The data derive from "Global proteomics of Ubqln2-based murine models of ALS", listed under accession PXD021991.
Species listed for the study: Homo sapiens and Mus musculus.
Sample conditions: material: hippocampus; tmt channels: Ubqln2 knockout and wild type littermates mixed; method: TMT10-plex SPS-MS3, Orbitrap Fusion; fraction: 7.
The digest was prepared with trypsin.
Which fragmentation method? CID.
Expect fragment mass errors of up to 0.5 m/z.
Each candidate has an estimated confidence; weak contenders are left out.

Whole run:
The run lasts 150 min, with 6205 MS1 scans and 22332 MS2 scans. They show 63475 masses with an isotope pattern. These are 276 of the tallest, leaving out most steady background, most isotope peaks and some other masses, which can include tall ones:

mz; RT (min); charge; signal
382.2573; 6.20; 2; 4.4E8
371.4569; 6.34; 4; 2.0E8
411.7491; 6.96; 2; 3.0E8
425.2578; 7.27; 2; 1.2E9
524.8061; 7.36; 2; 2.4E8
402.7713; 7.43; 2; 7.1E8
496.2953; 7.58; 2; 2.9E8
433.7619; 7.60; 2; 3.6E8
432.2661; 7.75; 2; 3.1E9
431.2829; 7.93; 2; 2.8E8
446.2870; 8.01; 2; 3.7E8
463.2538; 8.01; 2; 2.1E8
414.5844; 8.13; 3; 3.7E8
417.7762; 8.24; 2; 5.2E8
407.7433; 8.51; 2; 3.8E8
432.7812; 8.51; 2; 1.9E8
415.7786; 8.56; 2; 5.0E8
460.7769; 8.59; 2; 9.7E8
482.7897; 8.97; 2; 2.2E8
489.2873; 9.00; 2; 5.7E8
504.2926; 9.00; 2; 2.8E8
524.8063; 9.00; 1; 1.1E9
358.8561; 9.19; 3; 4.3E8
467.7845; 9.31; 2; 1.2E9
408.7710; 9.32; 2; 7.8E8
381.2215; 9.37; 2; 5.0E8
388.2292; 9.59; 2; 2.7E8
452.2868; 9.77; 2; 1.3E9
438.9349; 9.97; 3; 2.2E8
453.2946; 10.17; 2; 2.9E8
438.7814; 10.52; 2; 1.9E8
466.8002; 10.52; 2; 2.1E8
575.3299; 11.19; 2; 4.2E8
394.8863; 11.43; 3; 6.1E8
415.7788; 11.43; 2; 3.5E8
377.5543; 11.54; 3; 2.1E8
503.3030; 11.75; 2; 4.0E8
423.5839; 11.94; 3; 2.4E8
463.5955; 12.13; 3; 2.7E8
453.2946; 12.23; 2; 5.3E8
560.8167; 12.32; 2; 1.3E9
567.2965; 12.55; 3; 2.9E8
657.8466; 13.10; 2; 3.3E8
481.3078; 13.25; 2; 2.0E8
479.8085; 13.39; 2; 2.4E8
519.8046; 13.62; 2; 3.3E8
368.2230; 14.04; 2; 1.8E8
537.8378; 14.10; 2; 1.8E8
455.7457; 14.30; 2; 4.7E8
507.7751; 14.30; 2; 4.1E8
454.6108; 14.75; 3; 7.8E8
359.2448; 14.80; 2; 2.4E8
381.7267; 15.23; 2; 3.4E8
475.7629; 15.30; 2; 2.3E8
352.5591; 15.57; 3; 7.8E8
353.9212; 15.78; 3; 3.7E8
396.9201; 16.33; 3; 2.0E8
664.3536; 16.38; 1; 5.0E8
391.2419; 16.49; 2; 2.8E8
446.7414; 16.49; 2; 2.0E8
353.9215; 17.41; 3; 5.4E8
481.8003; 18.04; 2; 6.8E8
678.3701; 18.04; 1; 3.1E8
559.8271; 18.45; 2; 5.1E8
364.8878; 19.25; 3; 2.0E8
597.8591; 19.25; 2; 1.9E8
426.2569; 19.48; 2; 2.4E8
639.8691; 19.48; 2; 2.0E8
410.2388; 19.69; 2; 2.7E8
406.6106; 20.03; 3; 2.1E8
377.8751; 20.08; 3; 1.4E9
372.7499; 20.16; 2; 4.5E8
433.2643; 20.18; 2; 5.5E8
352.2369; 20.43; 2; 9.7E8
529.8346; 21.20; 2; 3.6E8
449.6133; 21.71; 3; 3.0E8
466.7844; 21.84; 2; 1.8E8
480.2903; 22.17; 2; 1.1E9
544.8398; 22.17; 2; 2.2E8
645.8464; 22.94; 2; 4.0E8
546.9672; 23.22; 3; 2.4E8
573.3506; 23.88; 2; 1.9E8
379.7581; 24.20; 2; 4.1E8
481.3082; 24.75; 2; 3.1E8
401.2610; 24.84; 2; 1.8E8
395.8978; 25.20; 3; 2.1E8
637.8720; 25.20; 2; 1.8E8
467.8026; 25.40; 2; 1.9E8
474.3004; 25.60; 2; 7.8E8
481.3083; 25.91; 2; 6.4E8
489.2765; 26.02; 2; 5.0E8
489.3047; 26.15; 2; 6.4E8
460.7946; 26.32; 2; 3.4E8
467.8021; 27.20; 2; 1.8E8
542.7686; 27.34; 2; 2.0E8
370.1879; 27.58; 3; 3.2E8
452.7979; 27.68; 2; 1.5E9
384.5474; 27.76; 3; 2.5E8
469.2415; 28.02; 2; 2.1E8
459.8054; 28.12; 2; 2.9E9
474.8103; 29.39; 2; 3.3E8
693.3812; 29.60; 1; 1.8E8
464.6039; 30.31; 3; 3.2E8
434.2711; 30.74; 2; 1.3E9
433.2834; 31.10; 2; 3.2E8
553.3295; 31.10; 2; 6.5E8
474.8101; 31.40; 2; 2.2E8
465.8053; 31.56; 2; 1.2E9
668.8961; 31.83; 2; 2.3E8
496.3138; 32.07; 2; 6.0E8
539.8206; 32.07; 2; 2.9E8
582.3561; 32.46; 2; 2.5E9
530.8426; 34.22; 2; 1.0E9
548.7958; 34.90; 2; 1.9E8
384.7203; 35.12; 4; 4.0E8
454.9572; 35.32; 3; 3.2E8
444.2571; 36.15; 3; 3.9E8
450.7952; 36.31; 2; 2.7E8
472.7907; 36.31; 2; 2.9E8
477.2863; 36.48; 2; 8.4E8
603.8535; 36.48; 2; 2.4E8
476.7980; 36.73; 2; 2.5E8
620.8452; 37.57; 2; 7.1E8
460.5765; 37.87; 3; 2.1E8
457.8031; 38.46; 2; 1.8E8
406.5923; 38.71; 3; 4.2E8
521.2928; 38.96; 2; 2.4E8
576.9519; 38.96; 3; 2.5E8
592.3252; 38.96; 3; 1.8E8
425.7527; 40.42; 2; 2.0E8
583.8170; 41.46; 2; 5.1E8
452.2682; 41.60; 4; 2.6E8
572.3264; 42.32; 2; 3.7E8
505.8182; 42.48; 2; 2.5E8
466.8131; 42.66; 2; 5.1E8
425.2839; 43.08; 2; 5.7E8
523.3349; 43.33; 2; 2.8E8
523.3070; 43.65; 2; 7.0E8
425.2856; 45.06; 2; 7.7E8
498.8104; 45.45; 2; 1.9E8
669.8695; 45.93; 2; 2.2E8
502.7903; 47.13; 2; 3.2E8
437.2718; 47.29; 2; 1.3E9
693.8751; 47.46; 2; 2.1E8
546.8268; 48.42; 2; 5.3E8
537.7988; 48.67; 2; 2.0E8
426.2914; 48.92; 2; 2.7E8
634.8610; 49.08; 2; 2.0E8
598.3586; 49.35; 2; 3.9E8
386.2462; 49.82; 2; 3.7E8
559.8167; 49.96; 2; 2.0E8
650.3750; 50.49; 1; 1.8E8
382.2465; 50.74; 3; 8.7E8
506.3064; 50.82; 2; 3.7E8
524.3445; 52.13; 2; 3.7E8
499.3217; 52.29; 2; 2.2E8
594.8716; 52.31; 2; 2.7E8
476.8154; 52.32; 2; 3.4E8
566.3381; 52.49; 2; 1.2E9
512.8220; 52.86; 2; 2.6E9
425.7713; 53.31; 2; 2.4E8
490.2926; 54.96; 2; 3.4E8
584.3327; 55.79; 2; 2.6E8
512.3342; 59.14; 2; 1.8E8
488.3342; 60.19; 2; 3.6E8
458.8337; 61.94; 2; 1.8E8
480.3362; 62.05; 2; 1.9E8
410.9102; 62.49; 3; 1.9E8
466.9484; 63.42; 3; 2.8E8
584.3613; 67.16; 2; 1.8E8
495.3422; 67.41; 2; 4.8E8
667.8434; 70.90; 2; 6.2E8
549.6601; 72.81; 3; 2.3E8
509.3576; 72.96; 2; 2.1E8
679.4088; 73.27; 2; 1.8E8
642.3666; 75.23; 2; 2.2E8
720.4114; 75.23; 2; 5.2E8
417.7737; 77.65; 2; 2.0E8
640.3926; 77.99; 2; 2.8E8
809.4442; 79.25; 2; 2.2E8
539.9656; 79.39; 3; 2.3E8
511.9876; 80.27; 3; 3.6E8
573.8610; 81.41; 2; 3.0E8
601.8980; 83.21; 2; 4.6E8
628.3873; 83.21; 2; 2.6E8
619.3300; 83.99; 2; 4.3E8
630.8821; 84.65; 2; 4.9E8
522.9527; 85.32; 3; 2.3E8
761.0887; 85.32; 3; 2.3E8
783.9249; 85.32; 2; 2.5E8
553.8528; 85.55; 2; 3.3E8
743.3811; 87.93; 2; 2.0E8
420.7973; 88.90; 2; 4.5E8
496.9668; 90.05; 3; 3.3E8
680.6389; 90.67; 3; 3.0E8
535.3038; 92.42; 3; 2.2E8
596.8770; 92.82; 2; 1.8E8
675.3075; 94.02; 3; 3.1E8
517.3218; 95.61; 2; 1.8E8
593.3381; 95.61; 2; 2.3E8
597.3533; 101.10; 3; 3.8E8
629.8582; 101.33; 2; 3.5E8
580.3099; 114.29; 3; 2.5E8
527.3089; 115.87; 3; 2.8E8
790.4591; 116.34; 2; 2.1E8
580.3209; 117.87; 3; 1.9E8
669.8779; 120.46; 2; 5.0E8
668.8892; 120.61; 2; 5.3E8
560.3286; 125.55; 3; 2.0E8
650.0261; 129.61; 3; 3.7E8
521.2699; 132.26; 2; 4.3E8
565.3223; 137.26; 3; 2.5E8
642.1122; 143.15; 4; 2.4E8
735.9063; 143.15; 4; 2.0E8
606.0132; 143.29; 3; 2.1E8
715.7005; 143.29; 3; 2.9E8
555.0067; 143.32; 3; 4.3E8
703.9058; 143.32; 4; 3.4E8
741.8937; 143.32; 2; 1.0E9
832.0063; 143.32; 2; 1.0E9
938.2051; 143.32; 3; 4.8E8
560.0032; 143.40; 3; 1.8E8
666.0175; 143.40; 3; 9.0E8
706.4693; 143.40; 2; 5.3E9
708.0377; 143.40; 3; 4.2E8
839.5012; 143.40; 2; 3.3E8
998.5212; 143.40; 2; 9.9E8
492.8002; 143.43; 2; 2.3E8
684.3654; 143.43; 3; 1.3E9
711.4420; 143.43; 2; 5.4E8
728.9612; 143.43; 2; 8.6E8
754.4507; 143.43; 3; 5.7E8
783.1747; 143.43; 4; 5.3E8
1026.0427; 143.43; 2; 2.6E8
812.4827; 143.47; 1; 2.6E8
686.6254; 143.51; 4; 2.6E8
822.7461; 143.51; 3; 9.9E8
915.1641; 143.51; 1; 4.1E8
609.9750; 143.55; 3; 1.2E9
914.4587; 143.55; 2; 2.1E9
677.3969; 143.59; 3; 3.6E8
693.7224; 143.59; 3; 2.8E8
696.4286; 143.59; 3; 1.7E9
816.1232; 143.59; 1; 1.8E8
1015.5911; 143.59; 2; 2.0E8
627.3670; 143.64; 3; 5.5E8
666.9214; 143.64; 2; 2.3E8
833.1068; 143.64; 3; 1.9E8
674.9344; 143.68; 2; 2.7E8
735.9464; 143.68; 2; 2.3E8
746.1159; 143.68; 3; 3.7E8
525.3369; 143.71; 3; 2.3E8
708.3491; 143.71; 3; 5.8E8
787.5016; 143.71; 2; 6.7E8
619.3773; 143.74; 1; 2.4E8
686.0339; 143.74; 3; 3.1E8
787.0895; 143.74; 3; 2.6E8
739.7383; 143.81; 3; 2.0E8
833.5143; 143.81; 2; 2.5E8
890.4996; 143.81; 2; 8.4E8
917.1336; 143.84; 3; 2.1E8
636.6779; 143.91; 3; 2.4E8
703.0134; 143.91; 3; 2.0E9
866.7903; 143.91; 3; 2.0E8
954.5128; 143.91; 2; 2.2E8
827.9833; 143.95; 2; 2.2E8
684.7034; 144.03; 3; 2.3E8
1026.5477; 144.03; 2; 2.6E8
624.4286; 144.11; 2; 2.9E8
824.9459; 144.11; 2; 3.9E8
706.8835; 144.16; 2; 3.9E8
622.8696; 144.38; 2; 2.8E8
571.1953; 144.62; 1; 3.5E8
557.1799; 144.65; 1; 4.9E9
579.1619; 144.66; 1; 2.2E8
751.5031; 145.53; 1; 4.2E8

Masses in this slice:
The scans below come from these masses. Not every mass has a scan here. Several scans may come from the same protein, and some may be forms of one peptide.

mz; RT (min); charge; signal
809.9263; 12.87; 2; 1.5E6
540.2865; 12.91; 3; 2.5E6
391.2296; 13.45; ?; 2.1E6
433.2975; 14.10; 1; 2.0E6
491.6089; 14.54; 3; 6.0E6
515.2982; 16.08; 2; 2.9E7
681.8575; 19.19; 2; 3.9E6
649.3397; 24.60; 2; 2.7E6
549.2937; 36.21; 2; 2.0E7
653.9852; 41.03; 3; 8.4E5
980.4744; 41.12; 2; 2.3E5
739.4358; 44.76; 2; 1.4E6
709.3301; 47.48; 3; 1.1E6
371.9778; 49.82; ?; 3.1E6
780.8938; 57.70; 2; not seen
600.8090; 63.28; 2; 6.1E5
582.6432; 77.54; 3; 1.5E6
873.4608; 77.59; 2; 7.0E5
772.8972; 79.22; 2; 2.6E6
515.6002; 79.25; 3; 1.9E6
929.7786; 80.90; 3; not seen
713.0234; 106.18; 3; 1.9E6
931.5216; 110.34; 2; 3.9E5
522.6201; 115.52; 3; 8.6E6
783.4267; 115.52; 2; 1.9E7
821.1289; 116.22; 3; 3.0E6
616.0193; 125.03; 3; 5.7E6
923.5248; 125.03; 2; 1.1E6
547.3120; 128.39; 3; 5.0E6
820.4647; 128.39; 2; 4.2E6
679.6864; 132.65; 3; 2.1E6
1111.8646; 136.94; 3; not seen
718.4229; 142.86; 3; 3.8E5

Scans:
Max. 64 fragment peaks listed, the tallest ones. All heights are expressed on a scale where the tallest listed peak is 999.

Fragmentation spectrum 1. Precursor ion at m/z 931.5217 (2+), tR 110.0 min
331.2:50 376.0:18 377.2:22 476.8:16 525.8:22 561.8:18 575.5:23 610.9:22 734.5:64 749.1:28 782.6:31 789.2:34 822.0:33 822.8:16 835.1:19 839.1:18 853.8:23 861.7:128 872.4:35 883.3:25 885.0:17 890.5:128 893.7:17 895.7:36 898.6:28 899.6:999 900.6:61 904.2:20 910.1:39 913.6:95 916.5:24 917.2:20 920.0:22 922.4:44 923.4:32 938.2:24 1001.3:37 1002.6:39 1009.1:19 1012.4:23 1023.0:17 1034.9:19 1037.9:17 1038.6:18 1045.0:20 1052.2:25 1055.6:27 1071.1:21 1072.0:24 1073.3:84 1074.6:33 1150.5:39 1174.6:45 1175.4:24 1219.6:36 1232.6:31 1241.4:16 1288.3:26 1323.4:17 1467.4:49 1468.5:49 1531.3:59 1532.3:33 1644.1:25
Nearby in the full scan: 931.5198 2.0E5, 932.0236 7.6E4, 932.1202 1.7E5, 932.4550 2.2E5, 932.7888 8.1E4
Candidate: [+229.1629]-TPM[+15.9949]ITPDLESGVK[+229.1629], very likely, 90%
From: Plexin-A4 (Plxna4, Q80UG2)
Fragment annotation:
- 331.2: b1
- 789.2: b5
- 861.7: y6
- 922.4: precursor-H2O^2
- 1001.3: b7
- 1055.6: y8-H2O
- 1073.3: y8
- 1174.6: y9
- 1175.4: y9+i

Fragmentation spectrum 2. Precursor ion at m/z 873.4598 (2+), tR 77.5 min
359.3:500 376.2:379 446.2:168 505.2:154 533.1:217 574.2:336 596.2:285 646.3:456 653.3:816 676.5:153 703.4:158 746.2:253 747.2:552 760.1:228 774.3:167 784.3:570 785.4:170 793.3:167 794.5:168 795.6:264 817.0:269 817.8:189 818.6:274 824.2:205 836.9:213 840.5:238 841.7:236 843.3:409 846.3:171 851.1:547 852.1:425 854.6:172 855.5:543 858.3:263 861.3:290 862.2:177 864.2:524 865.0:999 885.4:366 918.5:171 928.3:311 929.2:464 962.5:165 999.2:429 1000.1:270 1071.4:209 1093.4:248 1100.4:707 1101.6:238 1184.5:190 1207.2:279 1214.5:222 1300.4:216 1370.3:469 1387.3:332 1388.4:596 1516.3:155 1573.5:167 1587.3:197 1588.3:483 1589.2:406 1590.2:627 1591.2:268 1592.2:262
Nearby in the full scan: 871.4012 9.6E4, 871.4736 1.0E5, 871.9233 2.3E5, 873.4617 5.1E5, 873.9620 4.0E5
Candidate: [+229.1629]-ESSLTNTMGGYK[+229.1629], near certain, 99%
From: Death-associated protein kinase 1 (Dapk1, Q80YE7)
Fragment annotation:
- 359.3: b1
- 376.2: y1
- 446.2: b2
- 505.2: a3
- 533.1: b3
- 596.2: y3
- 646.3: b4
- 653.3: y4
- 747.2: b5
- 784.3: y5
- 785.4: y5+i
- 843.3: b6-H2O
- 861.3: b6
- 862.2: b6+i
- 864.2: precursor-H2O^2
- 885.4: y6
- 962.5: b7
- 999.2: y7
- 1000.1: y7+i
- 1093.4: b8
- 1100.4: y8
- 1101.6: y8+i
- 1300.4: y10
- 1370.3: b11
- 1387.3: y11

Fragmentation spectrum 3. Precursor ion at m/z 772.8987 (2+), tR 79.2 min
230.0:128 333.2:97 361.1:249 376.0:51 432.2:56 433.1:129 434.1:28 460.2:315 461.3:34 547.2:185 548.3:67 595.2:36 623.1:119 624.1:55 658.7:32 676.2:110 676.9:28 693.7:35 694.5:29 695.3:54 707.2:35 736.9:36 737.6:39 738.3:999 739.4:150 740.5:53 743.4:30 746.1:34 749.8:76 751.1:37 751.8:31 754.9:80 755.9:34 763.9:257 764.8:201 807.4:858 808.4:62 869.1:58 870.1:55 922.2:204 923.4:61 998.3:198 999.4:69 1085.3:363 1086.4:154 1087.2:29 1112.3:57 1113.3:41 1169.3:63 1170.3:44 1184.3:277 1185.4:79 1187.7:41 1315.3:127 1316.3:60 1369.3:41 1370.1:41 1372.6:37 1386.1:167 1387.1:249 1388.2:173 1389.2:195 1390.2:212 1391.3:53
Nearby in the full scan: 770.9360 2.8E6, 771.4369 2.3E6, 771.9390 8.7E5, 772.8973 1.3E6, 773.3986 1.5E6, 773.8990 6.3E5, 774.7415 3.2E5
Candidate: [+229.1629]-MVYDMENGK[+229.1629], near certain, 99%
From: Nicastrin (Ncstn, P57716)
Fragment annotation:
- 333.2: a1
- 361.1: b1
- 376.0: y1
- 432.2: a2
- 433.1: y2
- 434.1: y2+i
- 460.2: b2
- 461.3: b2+i
- 547.2: y3
- 548.3: y3+i
- 595.2: a3
- 623.1: b3
- 624.1: b3+i
- 676.2: y4
- 738.3: b4
- 739.4: b4+i
- 763.9: precursor-H2O^2
- 807.4: y5
- 808.4: y5+i
- 869.1: b5
- 922.2: y6
- 923.4: y6+i
- 998.3: b6
- 999.4: b6+i
- 1085.3: y7
- 1086.4: y7+i
- 1112.3: b7
- 1113.3: b7+i
- 1169.3: b8
- 1170.3: b8+i
- 1184.3: y8
- 1185.4: y8+i

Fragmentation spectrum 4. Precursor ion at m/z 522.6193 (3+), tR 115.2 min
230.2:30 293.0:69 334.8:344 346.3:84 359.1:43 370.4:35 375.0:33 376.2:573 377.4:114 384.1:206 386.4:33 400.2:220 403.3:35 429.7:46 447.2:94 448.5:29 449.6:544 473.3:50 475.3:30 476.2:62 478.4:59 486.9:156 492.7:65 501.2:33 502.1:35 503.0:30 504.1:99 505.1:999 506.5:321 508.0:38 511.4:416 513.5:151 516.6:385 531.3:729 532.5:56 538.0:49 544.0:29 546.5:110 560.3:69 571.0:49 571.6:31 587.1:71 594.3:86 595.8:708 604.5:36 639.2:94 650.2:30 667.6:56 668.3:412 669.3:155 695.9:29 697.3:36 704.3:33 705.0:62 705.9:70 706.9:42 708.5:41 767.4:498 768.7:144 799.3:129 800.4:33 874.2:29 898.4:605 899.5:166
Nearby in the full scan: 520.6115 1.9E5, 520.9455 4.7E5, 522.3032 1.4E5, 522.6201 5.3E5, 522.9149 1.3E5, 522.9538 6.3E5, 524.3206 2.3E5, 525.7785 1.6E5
Candidate: [+229.1629]-VFYQMYEK[+229.1629], near certain, 99%
From: Isoleucine--tRNA ligase, mitochondrial (Iars2, Q8BIJ6)
Fragment annotation:
- 334.8: y3^2
- 376.2: y1
- 377.4: y1+i
- 384.1: b4^2
- 400.2: y4^2
- 449.6: b5^2
- 476.2: b2
- 505.1: y2
- 516.6: precursor-H2O^3
- 531.3: b6^2
- 595.8: b7^2
- 639.2: b3
- 668.3: y3
- 669.3: y3+i
- 767.4: b4
- 799.3: y4
- 800.4: y4+i
- 898.4: b5
- 899.5: b5+i

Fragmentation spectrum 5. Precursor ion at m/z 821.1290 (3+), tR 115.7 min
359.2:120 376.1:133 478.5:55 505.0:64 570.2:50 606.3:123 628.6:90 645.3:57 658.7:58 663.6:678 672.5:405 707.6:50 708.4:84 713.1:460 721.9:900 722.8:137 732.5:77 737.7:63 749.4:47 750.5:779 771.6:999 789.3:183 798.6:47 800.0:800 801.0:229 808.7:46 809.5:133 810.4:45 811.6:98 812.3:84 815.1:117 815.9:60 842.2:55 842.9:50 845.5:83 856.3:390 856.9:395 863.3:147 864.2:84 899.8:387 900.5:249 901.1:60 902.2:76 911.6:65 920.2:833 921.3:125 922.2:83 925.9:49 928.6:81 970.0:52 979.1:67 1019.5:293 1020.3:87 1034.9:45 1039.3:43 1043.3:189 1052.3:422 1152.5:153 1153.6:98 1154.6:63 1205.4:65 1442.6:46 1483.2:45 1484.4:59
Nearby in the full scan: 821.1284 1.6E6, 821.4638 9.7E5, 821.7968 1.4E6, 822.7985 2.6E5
Candidate: [+229.1629]-EPRPPSYTVSVVGLSGTEK[+229.1629], near certain, 99%
From: Rho GTPase-activating protein 5 (Arhgap5, P97393)
Fragment annotation:
- 359.2: b1 or y1-NH3
- 376.1: y1
- 505.0: y2
- 606.3: y3
- 628.6: b9^2
- 645.3: y4-H2O
- 672.5: b10^2
- 721.9: b11^2
- 750.5: y5
- 771.6: b12^2
- 789.3: b5-NH3
- 800.0: b13^2
- 815.1: precursor-H2O^3
- 845.5: y6-H2O
- 856.9: b14^2
- 863.3: y6
- 864.2: y6+i
- 899.8: b15^2
- 920.2: y7
- 921.3: y7+i
- 928.6: b16^2
- 970.0: b17-H2O^2
- 979.1: b17^2
- 1019.5: y8
- 1020.3: y8+i
- 1043.3: b18^2 or y18-H2O^2
- 1052.3: y18^2
- 1205.4: y10
- 1442.6: b11

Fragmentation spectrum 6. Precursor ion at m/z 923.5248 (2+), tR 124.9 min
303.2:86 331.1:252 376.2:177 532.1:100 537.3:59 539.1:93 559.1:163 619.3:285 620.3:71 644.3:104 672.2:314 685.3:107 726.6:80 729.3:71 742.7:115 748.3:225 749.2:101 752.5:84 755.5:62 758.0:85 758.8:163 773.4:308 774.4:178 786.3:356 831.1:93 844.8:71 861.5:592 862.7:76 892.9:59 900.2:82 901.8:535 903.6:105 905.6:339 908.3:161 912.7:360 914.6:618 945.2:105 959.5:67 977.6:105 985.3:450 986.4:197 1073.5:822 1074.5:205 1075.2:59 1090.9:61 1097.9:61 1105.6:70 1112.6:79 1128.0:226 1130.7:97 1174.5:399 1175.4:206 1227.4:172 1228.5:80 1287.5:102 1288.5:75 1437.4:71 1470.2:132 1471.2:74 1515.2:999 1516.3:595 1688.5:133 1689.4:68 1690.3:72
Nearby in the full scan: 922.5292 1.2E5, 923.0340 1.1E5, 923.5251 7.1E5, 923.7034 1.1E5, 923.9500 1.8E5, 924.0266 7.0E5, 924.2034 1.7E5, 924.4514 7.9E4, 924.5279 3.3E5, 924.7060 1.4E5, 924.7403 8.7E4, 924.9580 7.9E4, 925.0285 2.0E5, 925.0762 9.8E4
Against scan 1, this peptide measures about 15.99 Da lighter. Shared peaks include scan 1's b1, y6, y8 and y9. Shifted by that mass: that scan's b5 to 773.4, b7 to 985.3.
Candidate: [+229.1629]-TPMITPDLESGVK[+229.1629], near certain, 99%
From: Plexin-A4 (Plxna4, Q80UG2)
Fragment annotation:
- 303.2: a1
- 331.1: b1
- 376.2: y1
- 532.1: y3
- 537.3: y8^2
- 559.1: b3
- 619.3: y4
- 620.3: y4+i
- 644.3: y10^2 or a4
- 672.2: b4
- 748.3: y5
- 749.2: y5+i
- 755.5: b5-H2O
- 758.8: y12^2
- 773.4: b5
- 774.4: b5+i
- 861.5: y6
- 862.7: y6+i
- 914.6: precursor-H2O^2
- 959.5: y7-NH3
- 985.3: b7
- 986.4: b7+i
- 1073.5: y8
- 1074.5: y8+i
- 1174.5: y9
- 1175.4: y9+i
- 1227.4: b9
- 1228.5: b9+i
- 1287.5: y10
- 1288.5: y10+i

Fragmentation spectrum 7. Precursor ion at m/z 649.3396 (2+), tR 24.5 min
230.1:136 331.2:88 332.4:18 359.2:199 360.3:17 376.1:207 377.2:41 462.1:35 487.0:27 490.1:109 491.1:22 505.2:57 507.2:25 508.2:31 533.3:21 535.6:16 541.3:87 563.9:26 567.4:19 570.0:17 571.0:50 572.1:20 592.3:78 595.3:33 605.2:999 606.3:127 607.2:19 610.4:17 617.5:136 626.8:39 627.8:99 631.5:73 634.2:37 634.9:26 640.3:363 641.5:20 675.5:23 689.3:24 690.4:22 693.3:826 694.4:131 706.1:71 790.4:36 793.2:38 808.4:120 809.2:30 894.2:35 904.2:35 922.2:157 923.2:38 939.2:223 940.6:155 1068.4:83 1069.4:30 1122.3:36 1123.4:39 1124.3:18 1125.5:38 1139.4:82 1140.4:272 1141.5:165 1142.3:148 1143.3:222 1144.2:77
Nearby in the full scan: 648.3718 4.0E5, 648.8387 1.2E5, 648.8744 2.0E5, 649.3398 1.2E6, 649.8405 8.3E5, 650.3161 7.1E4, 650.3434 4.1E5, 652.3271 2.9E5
Candidate: [+229.1629]-EMDTSEK[+229.1629], near certain, 99%
From: Protein phosphatase 1 regulatory subunit 12B (Ppp1r12b, Q8BG95)
Fragment annotation:
- 331.2: a1
- 359.2: b1
- 360.3: b1+i
- 376.1: y1
- 377.2: y1+i
- 462.1: a2
- 490.1: b2
- 491.1: b2+i
- 505.2: y2
- 592.3: y3
- 605.2: b3
- 606.3: b3+i
- 640.3: precursor-H2O^2
- 693.3: y4
- 694.4: y4+i
- 706.1: b4
- 790.4: y5-H2O
- 793.2: b5
- 808.4: y5
- 809.2: y5+i
- 904.2: b6-H2O
- 922.2: b6
- 923.2: b6+i
- 939.2: y6

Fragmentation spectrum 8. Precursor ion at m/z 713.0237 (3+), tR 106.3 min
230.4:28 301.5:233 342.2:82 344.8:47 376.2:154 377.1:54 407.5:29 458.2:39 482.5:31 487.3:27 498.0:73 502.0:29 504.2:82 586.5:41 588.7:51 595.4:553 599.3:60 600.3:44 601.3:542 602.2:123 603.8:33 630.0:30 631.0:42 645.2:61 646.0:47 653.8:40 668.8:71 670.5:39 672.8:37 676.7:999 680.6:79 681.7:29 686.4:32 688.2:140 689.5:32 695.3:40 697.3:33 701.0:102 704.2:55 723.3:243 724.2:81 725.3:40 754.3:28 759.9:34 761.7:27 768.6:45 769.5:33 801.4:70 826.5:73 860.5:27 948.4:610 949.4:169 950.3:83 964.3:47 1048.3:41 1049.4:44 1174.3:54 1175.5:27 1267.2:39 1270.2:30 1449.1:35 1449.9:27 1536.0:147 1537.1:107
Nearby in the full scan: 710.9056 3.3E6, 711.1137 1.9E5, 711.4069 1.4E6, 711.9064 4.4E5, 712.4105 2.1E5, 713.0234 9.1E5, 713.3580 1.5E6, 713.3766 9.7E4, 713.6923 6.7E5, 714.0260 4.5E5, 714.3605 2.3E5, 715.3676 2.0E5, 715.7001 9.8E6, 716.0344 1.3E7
Candidate: [+229.1629]-LVDEDFPEDC[+57.0215]SPQK[+229.1629], near certain, 99%
From: RAB7A-interacting MON1-CCZ1 complex subunit 1 (Rimoc1, Q8BR90)
Fragment annotation:
- 301.5: y3^2
- 344.8: y4^2
- 376.2: y1
- 377.1: y1+i
- 487.3: y2-NH3
- 504.2: y2
- 595.4: y8^2
- 601.3: y3
- 602.2: y3+i
- 645.2: b9^2
- 668.8: y9^2
- 686.4: b4
- 688.2: y4
- 759.9: b11-H2O^2
- 801.4: b5
- 948.4: b6
- 949.4: b6+i
- 1174.3: b8
- 1175.5: b8+i

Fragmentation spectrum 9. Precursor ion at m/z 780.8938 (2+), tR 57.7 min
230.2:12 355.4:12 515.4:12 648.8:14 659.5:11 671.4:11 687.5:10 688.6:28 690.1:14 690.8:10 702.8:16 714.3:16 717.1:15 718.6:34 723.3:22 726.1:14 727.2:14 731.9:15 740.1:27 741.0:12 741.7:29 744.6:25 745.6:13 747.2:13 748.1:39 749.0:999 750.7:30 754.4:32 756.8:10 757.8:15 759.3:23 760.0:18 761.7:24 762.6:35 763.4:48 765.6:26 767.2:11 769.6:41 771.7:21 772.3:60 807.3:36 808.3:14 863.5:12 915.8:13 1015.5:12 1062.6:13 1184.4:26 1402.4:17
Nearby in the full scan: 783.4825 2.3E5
Relative to scan 3, this peptide measures about 15.99 Da heavier. Recurring here: scan 3's y5 and y8. Shifted by that mass: scan 3's b4 to 754.4.
Candidate: [+229.1629]-M[+15.9949]VYDMENGK[+229.1629], very likely, 90%
From: Nicastrin (Ncstn, P57716)
Fragment annotation:
- 754.4: b4
- 771.7: precursor-H2O^2
- 807.3: y5
- 808.3: y5+i
- 1184.4: y8

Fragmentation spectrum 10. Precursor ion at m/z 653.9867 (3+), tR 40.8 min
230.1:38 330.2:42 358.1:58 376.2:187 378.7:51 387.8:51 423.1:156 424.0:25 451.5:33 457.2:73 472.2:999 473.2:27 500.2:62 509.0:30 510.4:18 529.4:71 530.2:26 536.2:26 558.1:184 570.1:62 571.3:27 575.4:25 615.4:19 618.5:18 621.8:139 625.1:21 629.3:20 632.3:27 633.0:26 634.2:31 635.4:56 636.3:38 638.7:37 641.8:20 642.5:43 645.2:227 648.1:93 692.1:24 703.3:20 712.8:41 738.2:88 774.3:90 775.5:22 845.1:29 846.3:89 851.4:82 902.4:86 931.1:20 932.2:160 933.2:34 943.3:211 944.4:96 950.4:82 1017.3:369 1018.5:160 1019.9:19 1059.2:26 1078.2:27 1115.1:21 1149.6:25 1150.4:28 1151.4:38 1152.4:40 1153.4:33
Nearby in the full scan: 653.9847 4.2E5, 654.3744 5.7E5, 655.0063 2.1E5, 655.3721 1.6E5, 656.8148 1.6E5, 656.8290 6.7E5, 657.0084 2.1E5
Candidate: [+229.1629]-VESASAAGDPPGGVC[+57.0215]SGGR, near certain, 99%
From: SH2 domain-containing adapter protein B (Shb, Q6PD21)
Fragment annotation:
- 358.1: y4-H2O
- 376.2: y4
- 472.2: y10^2
- 536.2: y5
- 558.1: y12^2 or b10^2
- 629.3: y14^2
- 648.1: precursor-H2O^3
- 692.1: y7
- 703.3: b5
- 712.8: b14^2
- 774.3: b6
- 775.5: b6+i
- 846.3: y9
- 902.4: b8
- 943.3: y10
- 944.4: y10+i
- 1017.3: b9
- 1018.5: b9+i

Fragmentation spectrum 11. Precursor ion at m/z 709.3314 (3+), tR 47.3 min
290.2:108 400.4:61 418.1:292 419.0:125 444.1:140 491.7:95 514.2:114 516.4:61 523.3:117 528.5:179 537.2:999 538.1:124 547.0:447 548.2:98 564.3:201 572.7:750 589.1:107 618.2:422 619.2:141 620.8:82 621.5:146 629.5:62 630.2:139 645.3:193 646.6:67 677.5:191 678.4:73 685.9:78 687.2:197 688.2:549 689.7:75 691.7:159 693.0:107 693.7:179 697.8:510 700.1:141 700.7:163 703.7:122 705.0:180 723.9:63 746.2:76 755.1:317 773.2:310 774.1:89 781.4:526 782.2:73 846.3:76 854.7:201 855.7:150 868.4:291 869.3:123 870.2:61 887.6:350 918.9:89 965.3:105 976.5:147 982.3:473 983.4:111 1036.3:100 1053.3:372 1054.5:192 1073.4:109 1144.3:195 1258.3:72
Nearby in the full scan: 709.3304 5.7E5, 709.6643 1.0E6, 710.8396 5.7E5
Candidate: [+229.1629]-QASEQNWANYSAEQN[+0.9840]R, very likely, 95%
From: Gap junction alpha-1 protein (Gja1, P23242)
Fragment annotation:
- 290.2: y2
- 418.1: y3
- 491.7: y8^2
- 516.4: b3
- 537.2: b7^2
- 547.0: y4
- 548.2: y4+i
- 572.7: b8^2
- 618.2: y5
- 619.2: y5+i
- 620.8: b9-H2O^2 or y10^2
- 630.2: b9^2
- 645.3: b4
- 677.5: y11^2
- 687.2: y6-H2O
- 688.2: y6-NH3
- 705.0: y6
- 755.1: b11^2
- 773.2: b5
- 774.1: b5+i
- 781.4: b12-H2O^2
- 854.7: b13^2
- 868.4: y7
- 887.6: b6
- 918.9: b14^2
- 976.5: b15^2
- 982.3: y8
- 983.4: y8+i
- 1053.3: y9
- 1073.4: b7
- 1144.3: b8
- 1258.3: b9

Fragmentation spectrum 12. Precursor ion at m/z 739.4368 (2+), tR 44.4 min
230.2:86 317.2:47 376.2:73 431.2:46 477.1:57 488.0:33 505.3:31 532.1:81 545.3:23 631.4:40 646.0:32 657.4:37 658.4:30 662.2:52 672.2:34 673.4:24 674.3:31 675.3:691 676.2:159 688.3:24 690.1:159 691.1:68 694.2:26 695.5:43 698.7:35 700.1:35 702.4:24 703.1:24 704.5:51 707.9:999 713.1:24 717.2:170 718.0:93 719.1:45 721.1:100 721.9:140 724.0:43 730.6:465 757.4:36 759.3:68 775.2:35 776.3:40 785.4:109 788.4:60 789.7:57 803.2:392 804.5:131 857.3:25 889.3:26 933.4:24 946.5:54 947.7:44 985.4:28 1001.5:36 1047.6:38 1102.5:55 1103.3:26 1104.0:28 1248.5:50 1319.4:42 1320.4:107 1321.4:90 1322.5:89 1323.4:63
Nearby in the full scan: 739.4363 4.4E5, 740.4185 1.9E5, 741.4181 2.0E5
Candidate: [+229.1629]-SNTGTIPTTK[+229.1629], near certain, 99%
From: Cytospin-B (Specc1, Q5SXY1)
Fragment annotation:
- 376.2: y1
- 431.2: b2
- 477.1: y2
- 532.1: b3
- 657.4: y4-H2O
- 672.2: b5-H2O
- 675.3: y4
- 676.2: y4+i
- 690.1: b5
- 691.1: b5+i
- 730.6: precursor-H2O^2
- 785.4: b6-H2O
- 788.4: y5
- 803.2: b6
- 946.5: y7
- 1001.5: b8
- 1047.6: y8
- 1102.5: b9

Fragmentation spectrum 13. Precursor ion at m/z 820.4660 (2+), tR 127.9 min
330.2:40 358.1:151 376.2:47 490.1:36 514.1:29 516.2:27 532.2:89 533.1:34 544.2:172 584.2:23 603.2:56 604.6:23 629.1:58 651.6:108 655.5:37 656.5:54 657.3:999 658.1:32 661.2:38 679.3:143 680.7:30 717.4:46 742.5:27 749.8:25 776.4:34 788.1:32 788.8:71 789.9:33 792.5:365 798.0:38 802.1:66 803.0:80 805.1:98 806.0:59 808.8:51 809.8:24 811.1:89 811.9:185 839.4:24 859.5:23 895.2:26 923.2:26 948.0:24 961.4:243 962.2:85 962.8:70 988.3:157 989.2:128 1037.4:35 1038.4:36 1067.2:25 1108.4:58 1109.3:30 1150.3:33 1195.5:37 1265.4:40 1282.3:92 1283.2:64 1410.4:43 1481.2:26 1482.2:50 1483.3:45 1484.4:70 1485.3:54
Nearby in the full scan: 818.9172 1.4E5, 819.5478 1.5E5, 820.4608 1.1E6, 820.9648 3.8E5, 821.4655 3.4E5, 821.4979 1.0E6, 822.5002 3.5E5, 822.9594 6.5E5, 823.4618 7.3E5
Candidate: [+229.1629]-QSSFPFNLNK[+229.1629], near certain, 99%
From: Serine/threonine-protein phosphatase 2A 56 kDa regulatory subunit (Ppp2r5d, Q7TNL5)
Fragment annotation:
- 330.2: a1
- 358.1: b1
- 376.2: y1
- 490.1: y2
- 514.1: b3-H2O
- 532.2: b3
- 533.1: b3+i
- 603.2: y3
- 661.2: b4-H2O
- 679.3: b4
- 717.4: y4
- 776.4: b5
- 811.1: precursor-H2O^2
- 923.2: b6
- 961.4: y6
- 962.2: y6+i
- 1037.4: b7
- 1108.4: y7
- 1109.3: y7+i
- 1195.5: y8
- 1265.4: y9-NH3

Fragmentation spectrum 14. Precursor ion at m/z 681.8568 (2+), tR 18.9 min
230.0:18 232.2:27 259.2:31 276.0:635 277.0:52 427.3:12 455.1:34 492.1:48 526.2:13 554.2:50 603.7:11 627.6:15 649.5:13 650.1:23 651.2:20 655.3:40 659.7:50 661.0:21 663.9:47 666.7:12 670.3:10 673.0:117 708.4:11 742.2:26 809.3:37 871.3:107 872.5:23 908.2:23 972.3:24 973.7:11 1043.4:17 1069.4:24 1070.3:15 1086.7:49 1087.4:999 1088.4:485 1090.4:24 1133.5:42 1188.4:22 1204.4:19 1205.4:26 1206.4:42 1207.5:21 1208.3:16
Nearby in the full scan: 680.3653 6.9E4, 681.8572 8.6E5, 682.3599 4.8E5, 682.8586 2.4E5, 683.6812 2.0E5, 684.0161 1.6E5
Candidate: [+229.1629]-PQVTSETDTR, near certain, 99%
From: RAC-gamma serine/threonine-protein kinase (Akt3, Q9WUA6) (or a close relative)
Fragment annotation:
- 259.2: y2-NH3
- 276.0: y2
- 455.1: b2
- 492.1: y4
- 554.2: b3
- 655.3: b4
- 673.0: precursor-H2O^2
- 742.2: b5
- 809.3: y7
- 871.3: b6
- 872.5: b6+i
- 908.2: y8
- 972.3: b7
- 1069.4: b8-H2O
- 1087.4: b8
- 1088.4: b8+i
- 1188.4: b9

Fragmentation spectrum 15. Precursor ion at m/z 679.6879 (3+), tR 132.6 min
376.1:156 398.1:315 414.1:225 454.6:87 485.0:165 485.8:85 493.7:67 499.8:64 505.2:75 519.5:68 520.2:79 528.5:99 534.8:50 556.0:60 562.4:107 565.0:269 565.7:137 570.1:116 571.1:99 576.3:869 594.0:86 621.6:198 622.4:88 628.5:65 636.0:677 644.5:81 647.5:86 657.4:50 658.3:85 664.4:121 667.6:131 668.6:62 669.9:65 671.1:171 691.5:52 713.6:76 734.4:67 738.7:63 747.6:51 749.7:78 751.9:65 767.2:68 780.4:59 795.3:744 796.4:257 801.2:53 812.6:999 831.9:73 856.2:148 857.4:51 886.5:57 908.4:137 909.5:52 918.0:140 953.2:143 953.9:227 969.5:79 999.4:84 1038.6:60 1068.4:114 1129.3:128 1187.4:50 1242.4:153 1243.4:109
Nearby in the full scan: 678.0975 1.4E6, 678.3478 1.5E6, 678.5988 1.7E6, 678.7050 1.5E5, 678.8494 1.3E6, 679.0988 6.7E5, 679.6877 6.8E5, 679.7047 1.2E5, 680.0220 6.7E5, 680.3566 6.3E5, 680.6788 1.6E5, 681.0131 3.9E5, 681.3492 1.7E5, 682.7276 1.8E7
Candidate: [+229.1629]-DAYYNLC[+57.0215]LPQRPNAL, near certain, 99%
From: Ufm1-specific protease 2 (Ufsp2, Q99K23)
Fragment annotation:
- 398.1: y7^2
- 414.1: y4
- 454.6: y8^2
- 485.0: b6^2
- 534.8: y9^2
- 565.0: b7^2
- 570.1: y5
- 621.6: b8^2
- 734.4: b10^2
- 795.3: y7
- 796.4: y7+i
- 812.6: b11^2
- 856.2: b5
- 857.4: b5+i
- 908.4: y8
- 909.5: y8+i
- 918.0: b13^2
- 953.9: b14^2
- 969.5: b6
- 1068.4: y9
- 1129.3: b7
- 1242.4: b8
- 1243.4: b8+i

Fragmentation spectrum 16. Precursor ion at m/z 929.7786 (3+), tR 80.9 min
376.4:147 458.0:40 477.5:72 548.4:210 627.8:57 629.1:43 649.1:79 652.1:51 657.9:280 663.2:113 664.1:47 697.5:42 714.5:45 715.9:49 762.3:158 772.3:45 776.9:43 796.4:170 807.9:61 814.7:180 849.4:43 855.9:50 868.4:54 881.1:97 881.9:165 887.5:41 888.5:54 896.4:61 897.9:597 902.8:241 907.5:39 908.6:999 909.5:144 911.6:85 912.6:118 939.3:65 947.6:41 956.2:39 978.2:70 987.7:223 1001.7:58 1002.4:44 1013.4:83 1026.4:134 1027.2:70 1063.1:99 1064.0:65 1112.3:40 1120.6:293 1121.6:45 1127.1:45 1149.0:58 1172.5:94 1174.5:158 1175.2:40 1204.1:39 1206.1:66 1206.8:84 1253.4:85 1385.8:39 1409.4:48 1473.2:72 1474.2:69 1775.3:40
Candidate: [+229.1629]-DLVASVPDM[+15.9949]QGDGEDNHVDGDK[+229.1629], near certain, 99%
From: Dr1-associated corepressor (Drap1, Q9D6N5)
Fragment annotation:
- 376.4: y1
- 548.4: y3
- 657.9: y10^2
- 663.2: y4
- 664.1: y4+i
- 697.5: b5-H2O
- 762.3: y5
- 796.4: b6-H2O
- 807.9: y13^2
- 814.7: b6
- 911.6: b7
- 987.7: y16^2
- 1013.4: y7 or b17^2
- 1026.4: b8
- 1027.2: b8+i
- 1063.1: b18^2
- 1120.6: b19^2
- 1149.0: b20^2
- 1206.8: b21^2

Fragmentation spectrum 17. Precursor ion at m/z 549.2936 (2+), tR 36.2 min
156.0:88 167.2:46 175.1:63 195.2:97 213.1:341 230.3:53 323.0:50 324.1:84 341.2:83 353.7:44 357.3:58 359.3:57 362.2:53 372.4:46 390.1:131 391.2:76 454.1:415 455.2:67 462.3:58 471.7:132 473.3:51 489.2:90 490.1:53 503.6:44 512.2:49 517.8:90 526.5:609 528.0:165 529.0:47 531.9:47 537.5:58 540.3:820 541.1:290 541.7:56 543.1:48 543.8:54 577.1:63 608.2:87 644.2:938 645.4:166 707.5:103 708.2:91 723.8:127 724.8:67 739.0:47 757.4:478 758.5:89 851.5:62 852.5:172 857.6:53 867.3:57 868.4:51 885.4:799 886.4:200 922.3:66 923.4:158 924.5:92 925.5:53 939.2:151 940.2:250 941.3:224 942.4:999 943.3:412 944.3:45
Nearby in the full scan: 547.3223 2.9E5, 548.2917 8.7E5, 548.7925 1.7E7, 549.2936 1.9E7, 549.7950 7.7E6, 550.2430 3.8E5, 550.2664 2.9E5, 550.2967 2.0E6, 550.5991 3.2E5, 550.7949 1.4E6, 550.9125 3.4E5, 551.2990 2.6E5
Candidate: [+229.1629]-ELGDIQGH, near certain, 99%
From: Cytospin-B (Specc1, Q5SXY1)
Fragment annotation:
- 156.0: y1
- 213.1: y2
- 323.0: y3-H2O
- 324.1: y3-NH3
- 341.2: y3
- 359.3: b1
- 454.1: y4
- 455.2: y4+i
- 540.3: precursor-H2O^2
- 608.2: y6-H2O
- 644.2: b4
- 757.4: b5
- 758.5: b5+i
- 867.3: b6-H2O
- 885.4: b6
- 886.4: b6+i
- 942.4: b7
- 943.3: b7+i

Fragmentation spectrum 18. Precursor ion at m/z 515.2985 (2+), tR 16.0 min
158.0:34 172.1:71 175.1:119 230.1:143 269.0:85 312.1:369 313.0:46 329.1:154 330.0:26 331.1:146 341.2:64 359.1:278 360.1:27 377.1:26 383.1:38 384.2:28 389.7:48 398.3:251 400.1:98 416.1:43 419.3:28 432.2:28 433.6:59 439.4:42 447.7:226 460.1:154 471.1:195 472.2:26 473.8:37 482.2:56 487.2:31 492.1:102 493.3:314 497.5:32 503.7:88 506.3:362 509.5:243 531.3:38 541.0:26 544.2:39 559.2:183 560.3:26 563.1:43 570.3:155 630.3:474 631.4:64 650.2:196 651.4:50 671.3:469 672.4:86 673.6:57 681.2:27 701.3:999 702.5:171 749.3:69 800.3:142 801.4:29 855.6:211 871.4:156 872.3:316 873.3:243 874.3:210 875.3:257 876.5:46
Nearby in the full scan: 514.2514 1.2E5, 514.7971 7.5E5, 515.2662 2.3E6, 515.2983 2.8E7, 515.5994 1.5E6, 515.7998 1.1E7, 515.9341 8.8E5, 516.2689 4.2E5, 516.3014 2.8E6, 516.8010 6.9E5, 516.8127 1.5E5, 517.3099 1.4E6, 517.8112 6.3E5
Candidate: [+229.1629]-ETVAAPGR, near certain, 99%
From: Microtubule-associated protein 6 (Map6, Q7TSJ2)
Fragment annotation:
- 158.0: y1-NH3
- 175.1: y1
- 312.1: y3-NH3
- 329.1: y3
- 331.1: a1
- 359.1: b1
- 360.1: b1+i
- 383.1: y4-NH3
- 400.1: y4
- 432.2: a2
- 460.1: b2
- 471.1: y5
- 472.2: y5+i
- 506.3: precursor-H2O^2
- 531.3: a3
- 559.2: b3
- 560.3: b3+i
- 570.3: y6
- 630.3: b4
- 631.4: b4+i
- 671.3: y7
- 672.4: y7+i
- 701.3: b5
- 702.5: b5+i

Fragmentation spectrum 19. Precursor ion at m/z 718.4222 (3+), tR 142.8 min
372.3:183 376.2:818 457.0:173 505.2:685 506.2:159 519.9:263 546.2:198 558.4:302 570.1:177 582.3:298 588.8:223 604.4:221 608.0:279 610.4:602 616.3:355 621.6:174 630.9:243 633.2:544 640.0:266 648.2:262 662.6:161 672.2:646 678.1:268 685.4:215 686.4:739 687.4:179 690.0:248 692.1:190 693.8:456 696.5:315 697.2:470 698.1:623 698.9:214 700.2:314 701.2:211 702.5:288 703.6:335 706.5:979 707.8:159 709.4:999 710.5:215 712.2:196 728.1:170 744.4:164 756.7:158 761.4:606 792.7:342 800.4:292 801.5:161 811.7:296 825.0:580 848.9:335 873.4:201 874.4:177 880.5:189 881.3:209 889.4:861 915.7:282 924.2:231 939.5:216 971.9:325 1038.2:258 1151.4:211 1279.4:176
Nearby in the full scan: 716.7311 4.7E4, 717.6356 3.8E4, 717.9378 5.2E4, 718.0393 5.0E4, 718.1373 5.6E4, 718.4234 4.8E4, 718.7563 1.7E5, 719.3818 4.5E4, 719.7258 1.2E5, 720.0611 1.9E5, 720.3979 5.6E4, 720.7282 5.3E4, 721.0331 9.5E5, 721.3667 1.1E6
Candidate: TQQVLQLQVLQLQQEK[+229.1629], near certain, 99%
From: Leucine zipper putative tumor suppressor 1 (Lzts1, P60853)
Fragment annotation:
- 376.2: y1
- 457.0: b4
- 505.2: y2
- 506.2: y2+i
- 519.9: b9^2
- 558.4: y7^2
- 570.1: b5
- 608.0: y8^2
- 633.2: y3
- 672.2: y9^2
- 697.2: b12^2
- 698.1: b6
- 698.9: b6+i
- 761.4: y4
- 792.7: y11^2
- 825.0: b14^2
- 848.9: y12^2
- 880.5: b15-H2O^2
- 889.4: b15^2
- 939.5: b8
- 1151.4: b10

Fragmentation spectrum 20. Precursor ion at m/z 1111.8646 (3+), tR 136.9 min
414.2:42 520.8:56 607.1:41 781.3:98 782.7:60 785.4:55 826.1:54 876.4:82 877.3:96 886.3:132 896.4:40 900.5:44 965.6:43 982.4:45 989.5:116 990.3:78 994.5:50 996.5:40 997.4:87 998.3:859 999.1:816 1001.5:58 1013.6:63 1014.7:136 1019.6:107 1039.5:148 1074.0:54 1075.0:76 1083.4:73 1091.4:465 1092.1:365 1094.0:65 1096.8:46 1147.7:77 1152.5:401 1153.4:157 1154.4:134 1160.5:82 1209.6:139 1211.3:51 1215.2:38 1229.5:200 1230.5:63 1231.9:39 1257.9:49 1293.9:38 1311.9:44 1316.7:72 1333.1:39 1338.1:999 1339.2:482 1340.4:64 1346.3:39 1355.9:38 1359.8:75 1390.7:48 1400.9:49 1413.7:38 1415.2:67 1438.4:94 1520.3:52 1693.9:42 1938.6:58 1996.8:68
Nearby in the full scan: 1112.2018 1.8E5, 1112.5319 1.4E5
Candidate: [+229.1629]-VC[+57.0215]NSSVYLWPNSDANTGELTDSSAC[+57.0215]K[+229.1629], very likely, 90%
From: Ufm1-specific protease 2 (Ufsp2, Q99K23)
Fragment annotation:
- 607.1: y3
- 781.3: y5
- 876.4: b6 or b13^2
- 896.4: y6
- 989.5: y17-H2O^2
- 997.4: y7
- 998.3: y17^2
- 1019.6: b16^2
- 1039.5: b7
- 1091.4: y18^2
- 1152.5: b8
- 1153.4: b8+i
- 1160.5: b19-H2O^2 or b19-NH3^2
- 1229.5: y20^2
- 1390.7: b24-H2O^2

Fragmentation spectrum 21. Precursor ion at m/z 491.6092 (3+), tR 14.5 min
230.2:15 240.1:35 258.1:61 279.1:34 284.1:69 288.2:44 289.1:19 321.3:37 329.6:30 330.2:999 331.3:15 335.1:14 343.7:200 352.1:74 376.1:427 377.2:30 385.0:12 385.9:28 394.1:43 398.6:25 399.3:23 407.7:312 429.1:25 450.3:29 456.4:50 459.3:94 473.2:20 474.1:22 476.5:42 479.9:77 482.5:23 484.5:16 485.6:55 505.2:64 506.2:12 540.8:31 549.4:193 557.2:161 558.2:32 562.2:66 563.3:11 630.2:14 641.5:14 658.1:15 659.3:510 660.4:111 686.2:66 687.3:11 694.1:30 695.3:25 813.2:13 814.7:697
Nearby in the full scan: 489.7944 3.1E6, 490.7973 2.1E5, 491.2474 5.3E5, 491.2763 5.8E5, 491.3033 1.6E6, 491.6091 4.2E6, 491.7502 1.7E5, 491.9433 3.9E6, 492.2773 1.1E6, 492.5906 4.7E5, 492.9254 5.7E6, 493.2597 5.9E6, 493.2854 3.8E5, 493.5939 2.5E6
Candidate: [+229.1629]-QAQEQPGEK[+229.1629], near certain, 99%
From: Protein phosphatase 1 regulatory subunit 12B (Ppp1r12b, Q8BG95)
Fragment annotation:
- 330.2: y4^2
- 343.7: b4^2
- 376.1: y1
- 377.2: y1+i
- 394.1: y5^2
- 398.6: b5-H2O^2
- 407.7: b5^2
- 429.1: b2
- 505.2: y2
- 506.2: y2+i
- 549.4: b8^2 or y8-H2O^2
- 557.2: b3
- 562.2: y3
- 563.3: y3+i
- 659.3: y4
- 660.4: y4+i
- 686.2: b4
- 687.3: b4+i

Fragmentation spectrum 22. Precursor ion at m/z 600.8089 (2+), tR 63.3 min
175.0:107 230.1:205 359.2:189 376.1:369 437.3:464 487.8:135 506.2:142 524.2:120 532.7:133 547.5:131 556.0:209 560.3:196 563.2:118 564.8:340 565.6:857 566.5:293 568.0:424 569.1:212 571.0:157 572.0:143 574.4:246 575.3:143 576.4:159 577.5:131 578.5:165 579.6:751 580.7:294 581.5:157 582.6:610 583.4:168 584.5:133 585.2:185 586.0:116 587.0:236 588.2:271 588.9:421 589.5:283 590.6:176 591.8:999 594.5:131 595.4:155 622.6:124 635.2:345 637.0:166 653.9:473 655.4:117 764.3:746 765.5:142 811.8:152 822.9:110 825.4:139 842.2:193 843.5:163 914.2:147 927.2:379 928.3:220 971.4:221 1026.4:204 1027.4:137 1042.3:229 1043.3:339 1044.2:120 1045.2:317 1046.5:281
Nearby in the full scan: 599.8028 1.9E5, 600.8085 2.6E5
Candidate: [+229.1629]-EFEEYVR, very likely, 95%
From: RING finger protein 112 (Rnf112, Q96DY5)
Fragment annotation:
- 175.0: y1
- 359.2: b1
- 437.3: y3
- 506.2: b2
- 591.8: precursor-H2O^2
- 635.2: b3
- 764.3: b4
- 765.5: b4+i
- 842.2: y6
- 927.2: b5
- 928.3: b5+i
- 1026.4: b6
- 1027.4: b6+i

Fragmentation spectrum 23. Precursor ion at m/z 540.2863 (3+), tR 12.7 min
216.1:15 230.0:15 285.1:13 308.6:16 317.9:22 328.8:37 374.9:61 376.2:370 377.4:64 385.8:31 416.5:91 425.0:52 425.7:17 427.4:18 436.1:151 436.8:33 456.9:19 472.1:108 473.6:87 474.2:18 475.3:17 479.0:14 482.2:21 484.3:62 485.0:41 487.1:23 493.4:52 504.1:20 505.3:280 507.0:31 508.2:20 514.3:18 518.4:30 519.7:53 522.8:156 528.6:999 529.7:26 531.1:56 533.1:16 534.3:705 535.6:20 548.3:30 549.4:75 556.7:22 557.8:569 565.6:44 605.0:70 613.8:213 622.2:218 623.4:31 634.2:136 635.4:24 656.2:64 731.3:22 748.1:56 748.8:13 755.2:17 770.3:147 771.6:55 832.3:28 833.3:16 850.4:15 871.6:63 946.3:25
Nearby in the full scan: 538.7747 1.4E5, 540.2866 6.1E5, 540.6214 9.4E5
Candidate: [+229.1629]-QNPSNTNEEK[+229.1629], near certain, 99%
From: WW domain-binding protein 4 (Wbp4, Q61048)
Fragment annotation:
- 376.2: y1
- 377.4: y1+i
- 385.8: b5^2
- 416.5: y5-H2O^2 or y5-NH3^2
- 425.0: y5^2
- 436.1: b6^2
- 472.1: b2
- 473.6: y6-H2O^2 or y6-NH3^2
- 482.2: y6^2
- 505.3: y2
- 534.3: precursor-H2O^3
- 557.8: b8^2
- 613.8: b9-H2O^2 or b9-NH3^2
- 622.2: b9^2 or y9-H2O^2
- 634.2: y3
- 635.4: y3+i
- 656.2: b4
- 731.3: y4-NH3
- 770.3: b5

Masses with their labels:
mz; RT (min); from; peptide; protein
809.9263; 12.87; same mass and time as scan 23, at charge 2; [+229.1629]-QNPSNTNEEK[+229.1629]; Wbp4
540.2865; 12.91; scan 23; [+229.1629]-QNPSNTNEEK[+229.1629]; Wbp4
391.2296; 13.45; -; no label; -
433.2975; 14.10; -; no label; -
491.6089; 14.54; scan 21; [+229.1629]-QAQEQPGEK[+229.1629]; Ppp1r12b
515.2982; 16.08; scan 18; [+229.1629]-ETVAAPGR; Map6
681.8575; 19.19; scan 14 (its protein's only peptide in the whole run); [+229.1629]-PQVTSETDTR; Akt3 (or a close relative) (rests on one peptide)
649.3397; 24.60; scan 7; [+229.1629]-EMDTSEK[+229.1629]; Ppp1r12b
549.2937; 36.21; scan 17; [+229.1629]-ELGDIQGH; Specc1
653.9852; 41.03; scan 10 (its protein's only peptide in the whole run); [+229.1629]-VESASAAGDPPGGVC[+57.0215]SGGR; Shb (rests on one peptide)
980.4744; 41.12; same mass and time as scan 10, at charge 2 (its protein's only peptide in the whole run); [+229.1629]-VESASAAGDPPGGVC[+57.0215]SGGR; Shb (rests on one peptide)
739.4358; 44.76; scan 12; [+229.1629]-SNTGTIPTTK[+229.1629]; Specc1
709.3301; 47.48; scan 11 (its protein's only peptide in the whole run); [+229.1629]-QASEQNWANYSAEQN[+0.9840]R; Gja1 (rests on one peptide)
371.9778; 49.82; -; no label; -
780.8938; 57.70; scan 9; [+229.1629]-M[+15.9949]VYDMENGK[+229.1629]; Ncstn
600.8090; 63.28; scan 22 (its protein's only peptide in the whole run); [+229.1629]-EFEEYVR; Rnf112 (rests on one peptide)
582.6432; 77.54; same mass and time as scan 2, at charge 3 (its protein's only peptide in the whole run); [+229.1629]-ESSLTNTMGGYK[+229.1629]; Dapk1 (rests on one peptide)
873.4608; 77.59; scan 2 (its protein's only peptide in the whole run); [+229.1629]-ESSLTNTMGGYK[+229.1629]; Dapk1 (rests on one peptide)
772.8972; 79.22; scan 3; [+229.1629]-MVYDMENGK[+229.1629]; Ncstn
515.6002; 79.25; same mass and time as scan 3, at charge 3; [+229.1629]-MVYDMENGK[+229.1629]; Ncstn
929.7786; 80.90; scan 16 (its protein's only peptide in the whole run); [+229.1629]-DLVASVPDM[+15.9949]QGDGEDNHVDGDK[+229.1629]; Drap1 (rests on one peptide)
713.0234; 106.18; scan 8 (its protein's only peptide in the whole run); [+229.1629]-LVDEDFPEDC[+57.0215]SPQK[+229.1629]; Rimoc1 (rests on one peptide)
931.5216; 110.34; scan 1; [+229.1629]-TPM[+15.9949]ITPDLESGVK[+229.1629]; Plxna4
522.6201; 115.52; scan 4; [+229.1629]-VFYQMYEK[+229.1629]; Iars2
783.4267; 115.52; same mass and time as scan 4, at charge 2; [+229.1629]-VFYQMYEK[+229.1629]; Iars2
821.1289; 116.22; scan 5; [+229.1629]-EPRPPSYTVSVVGLSGTEK[+229.1629]; Arhgap5
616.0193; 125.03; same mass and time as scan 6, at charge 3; [+229.1629]-TPMITPDLESGVK[+229.1629]; Plxna4
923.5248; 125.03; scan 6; [+229.1629]-TPMITPDLESGVK[+229.1629]; Plxna4
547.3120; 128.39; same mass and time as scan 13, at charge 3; [+229.1629]-QSSFPFNLNK[+229.1629]; Ppp2r5d
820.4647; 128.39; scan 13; [+229.1629]-QSSFPFNLNK[+229.1629]; Ppp2r5d
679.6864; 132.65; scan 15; [+229.1629]-DAYYNLC[+57.0215]LPQRPNAL; Ufsp2
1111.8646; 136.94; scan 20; [+229.1629]-VC[+57.0215]NSSVYLWPNSDANTGELTDSSAC[+57.0215]K[+229.1629]; Ufsp2
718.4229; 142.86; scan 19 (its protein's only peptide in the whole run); TQQVLQLQVLQLQQEK[+229.1629]; Lzts1 (rests on one peptide)

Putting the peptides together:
- Scans 7 and 21: 2 peptides of Protein phosphatase 1 regulatory subunit 12B (Ppp1r12b, Q8BG95). These scans cover residues 668-676 and 768-774 of its 976 residues.
- Scans 12 and 17: 2 peptides of Cytospin-B (Specc1, Q5SXY1). These scans cover residues 91-100 and 766-773 of its 1067 residues.
- Scans 15 and 20: 2 peptides of Ufm1-specific protease 2 (Ufsp2, Q99K23). These scans cover residues 49-74 and 447-461 of its 461 residues.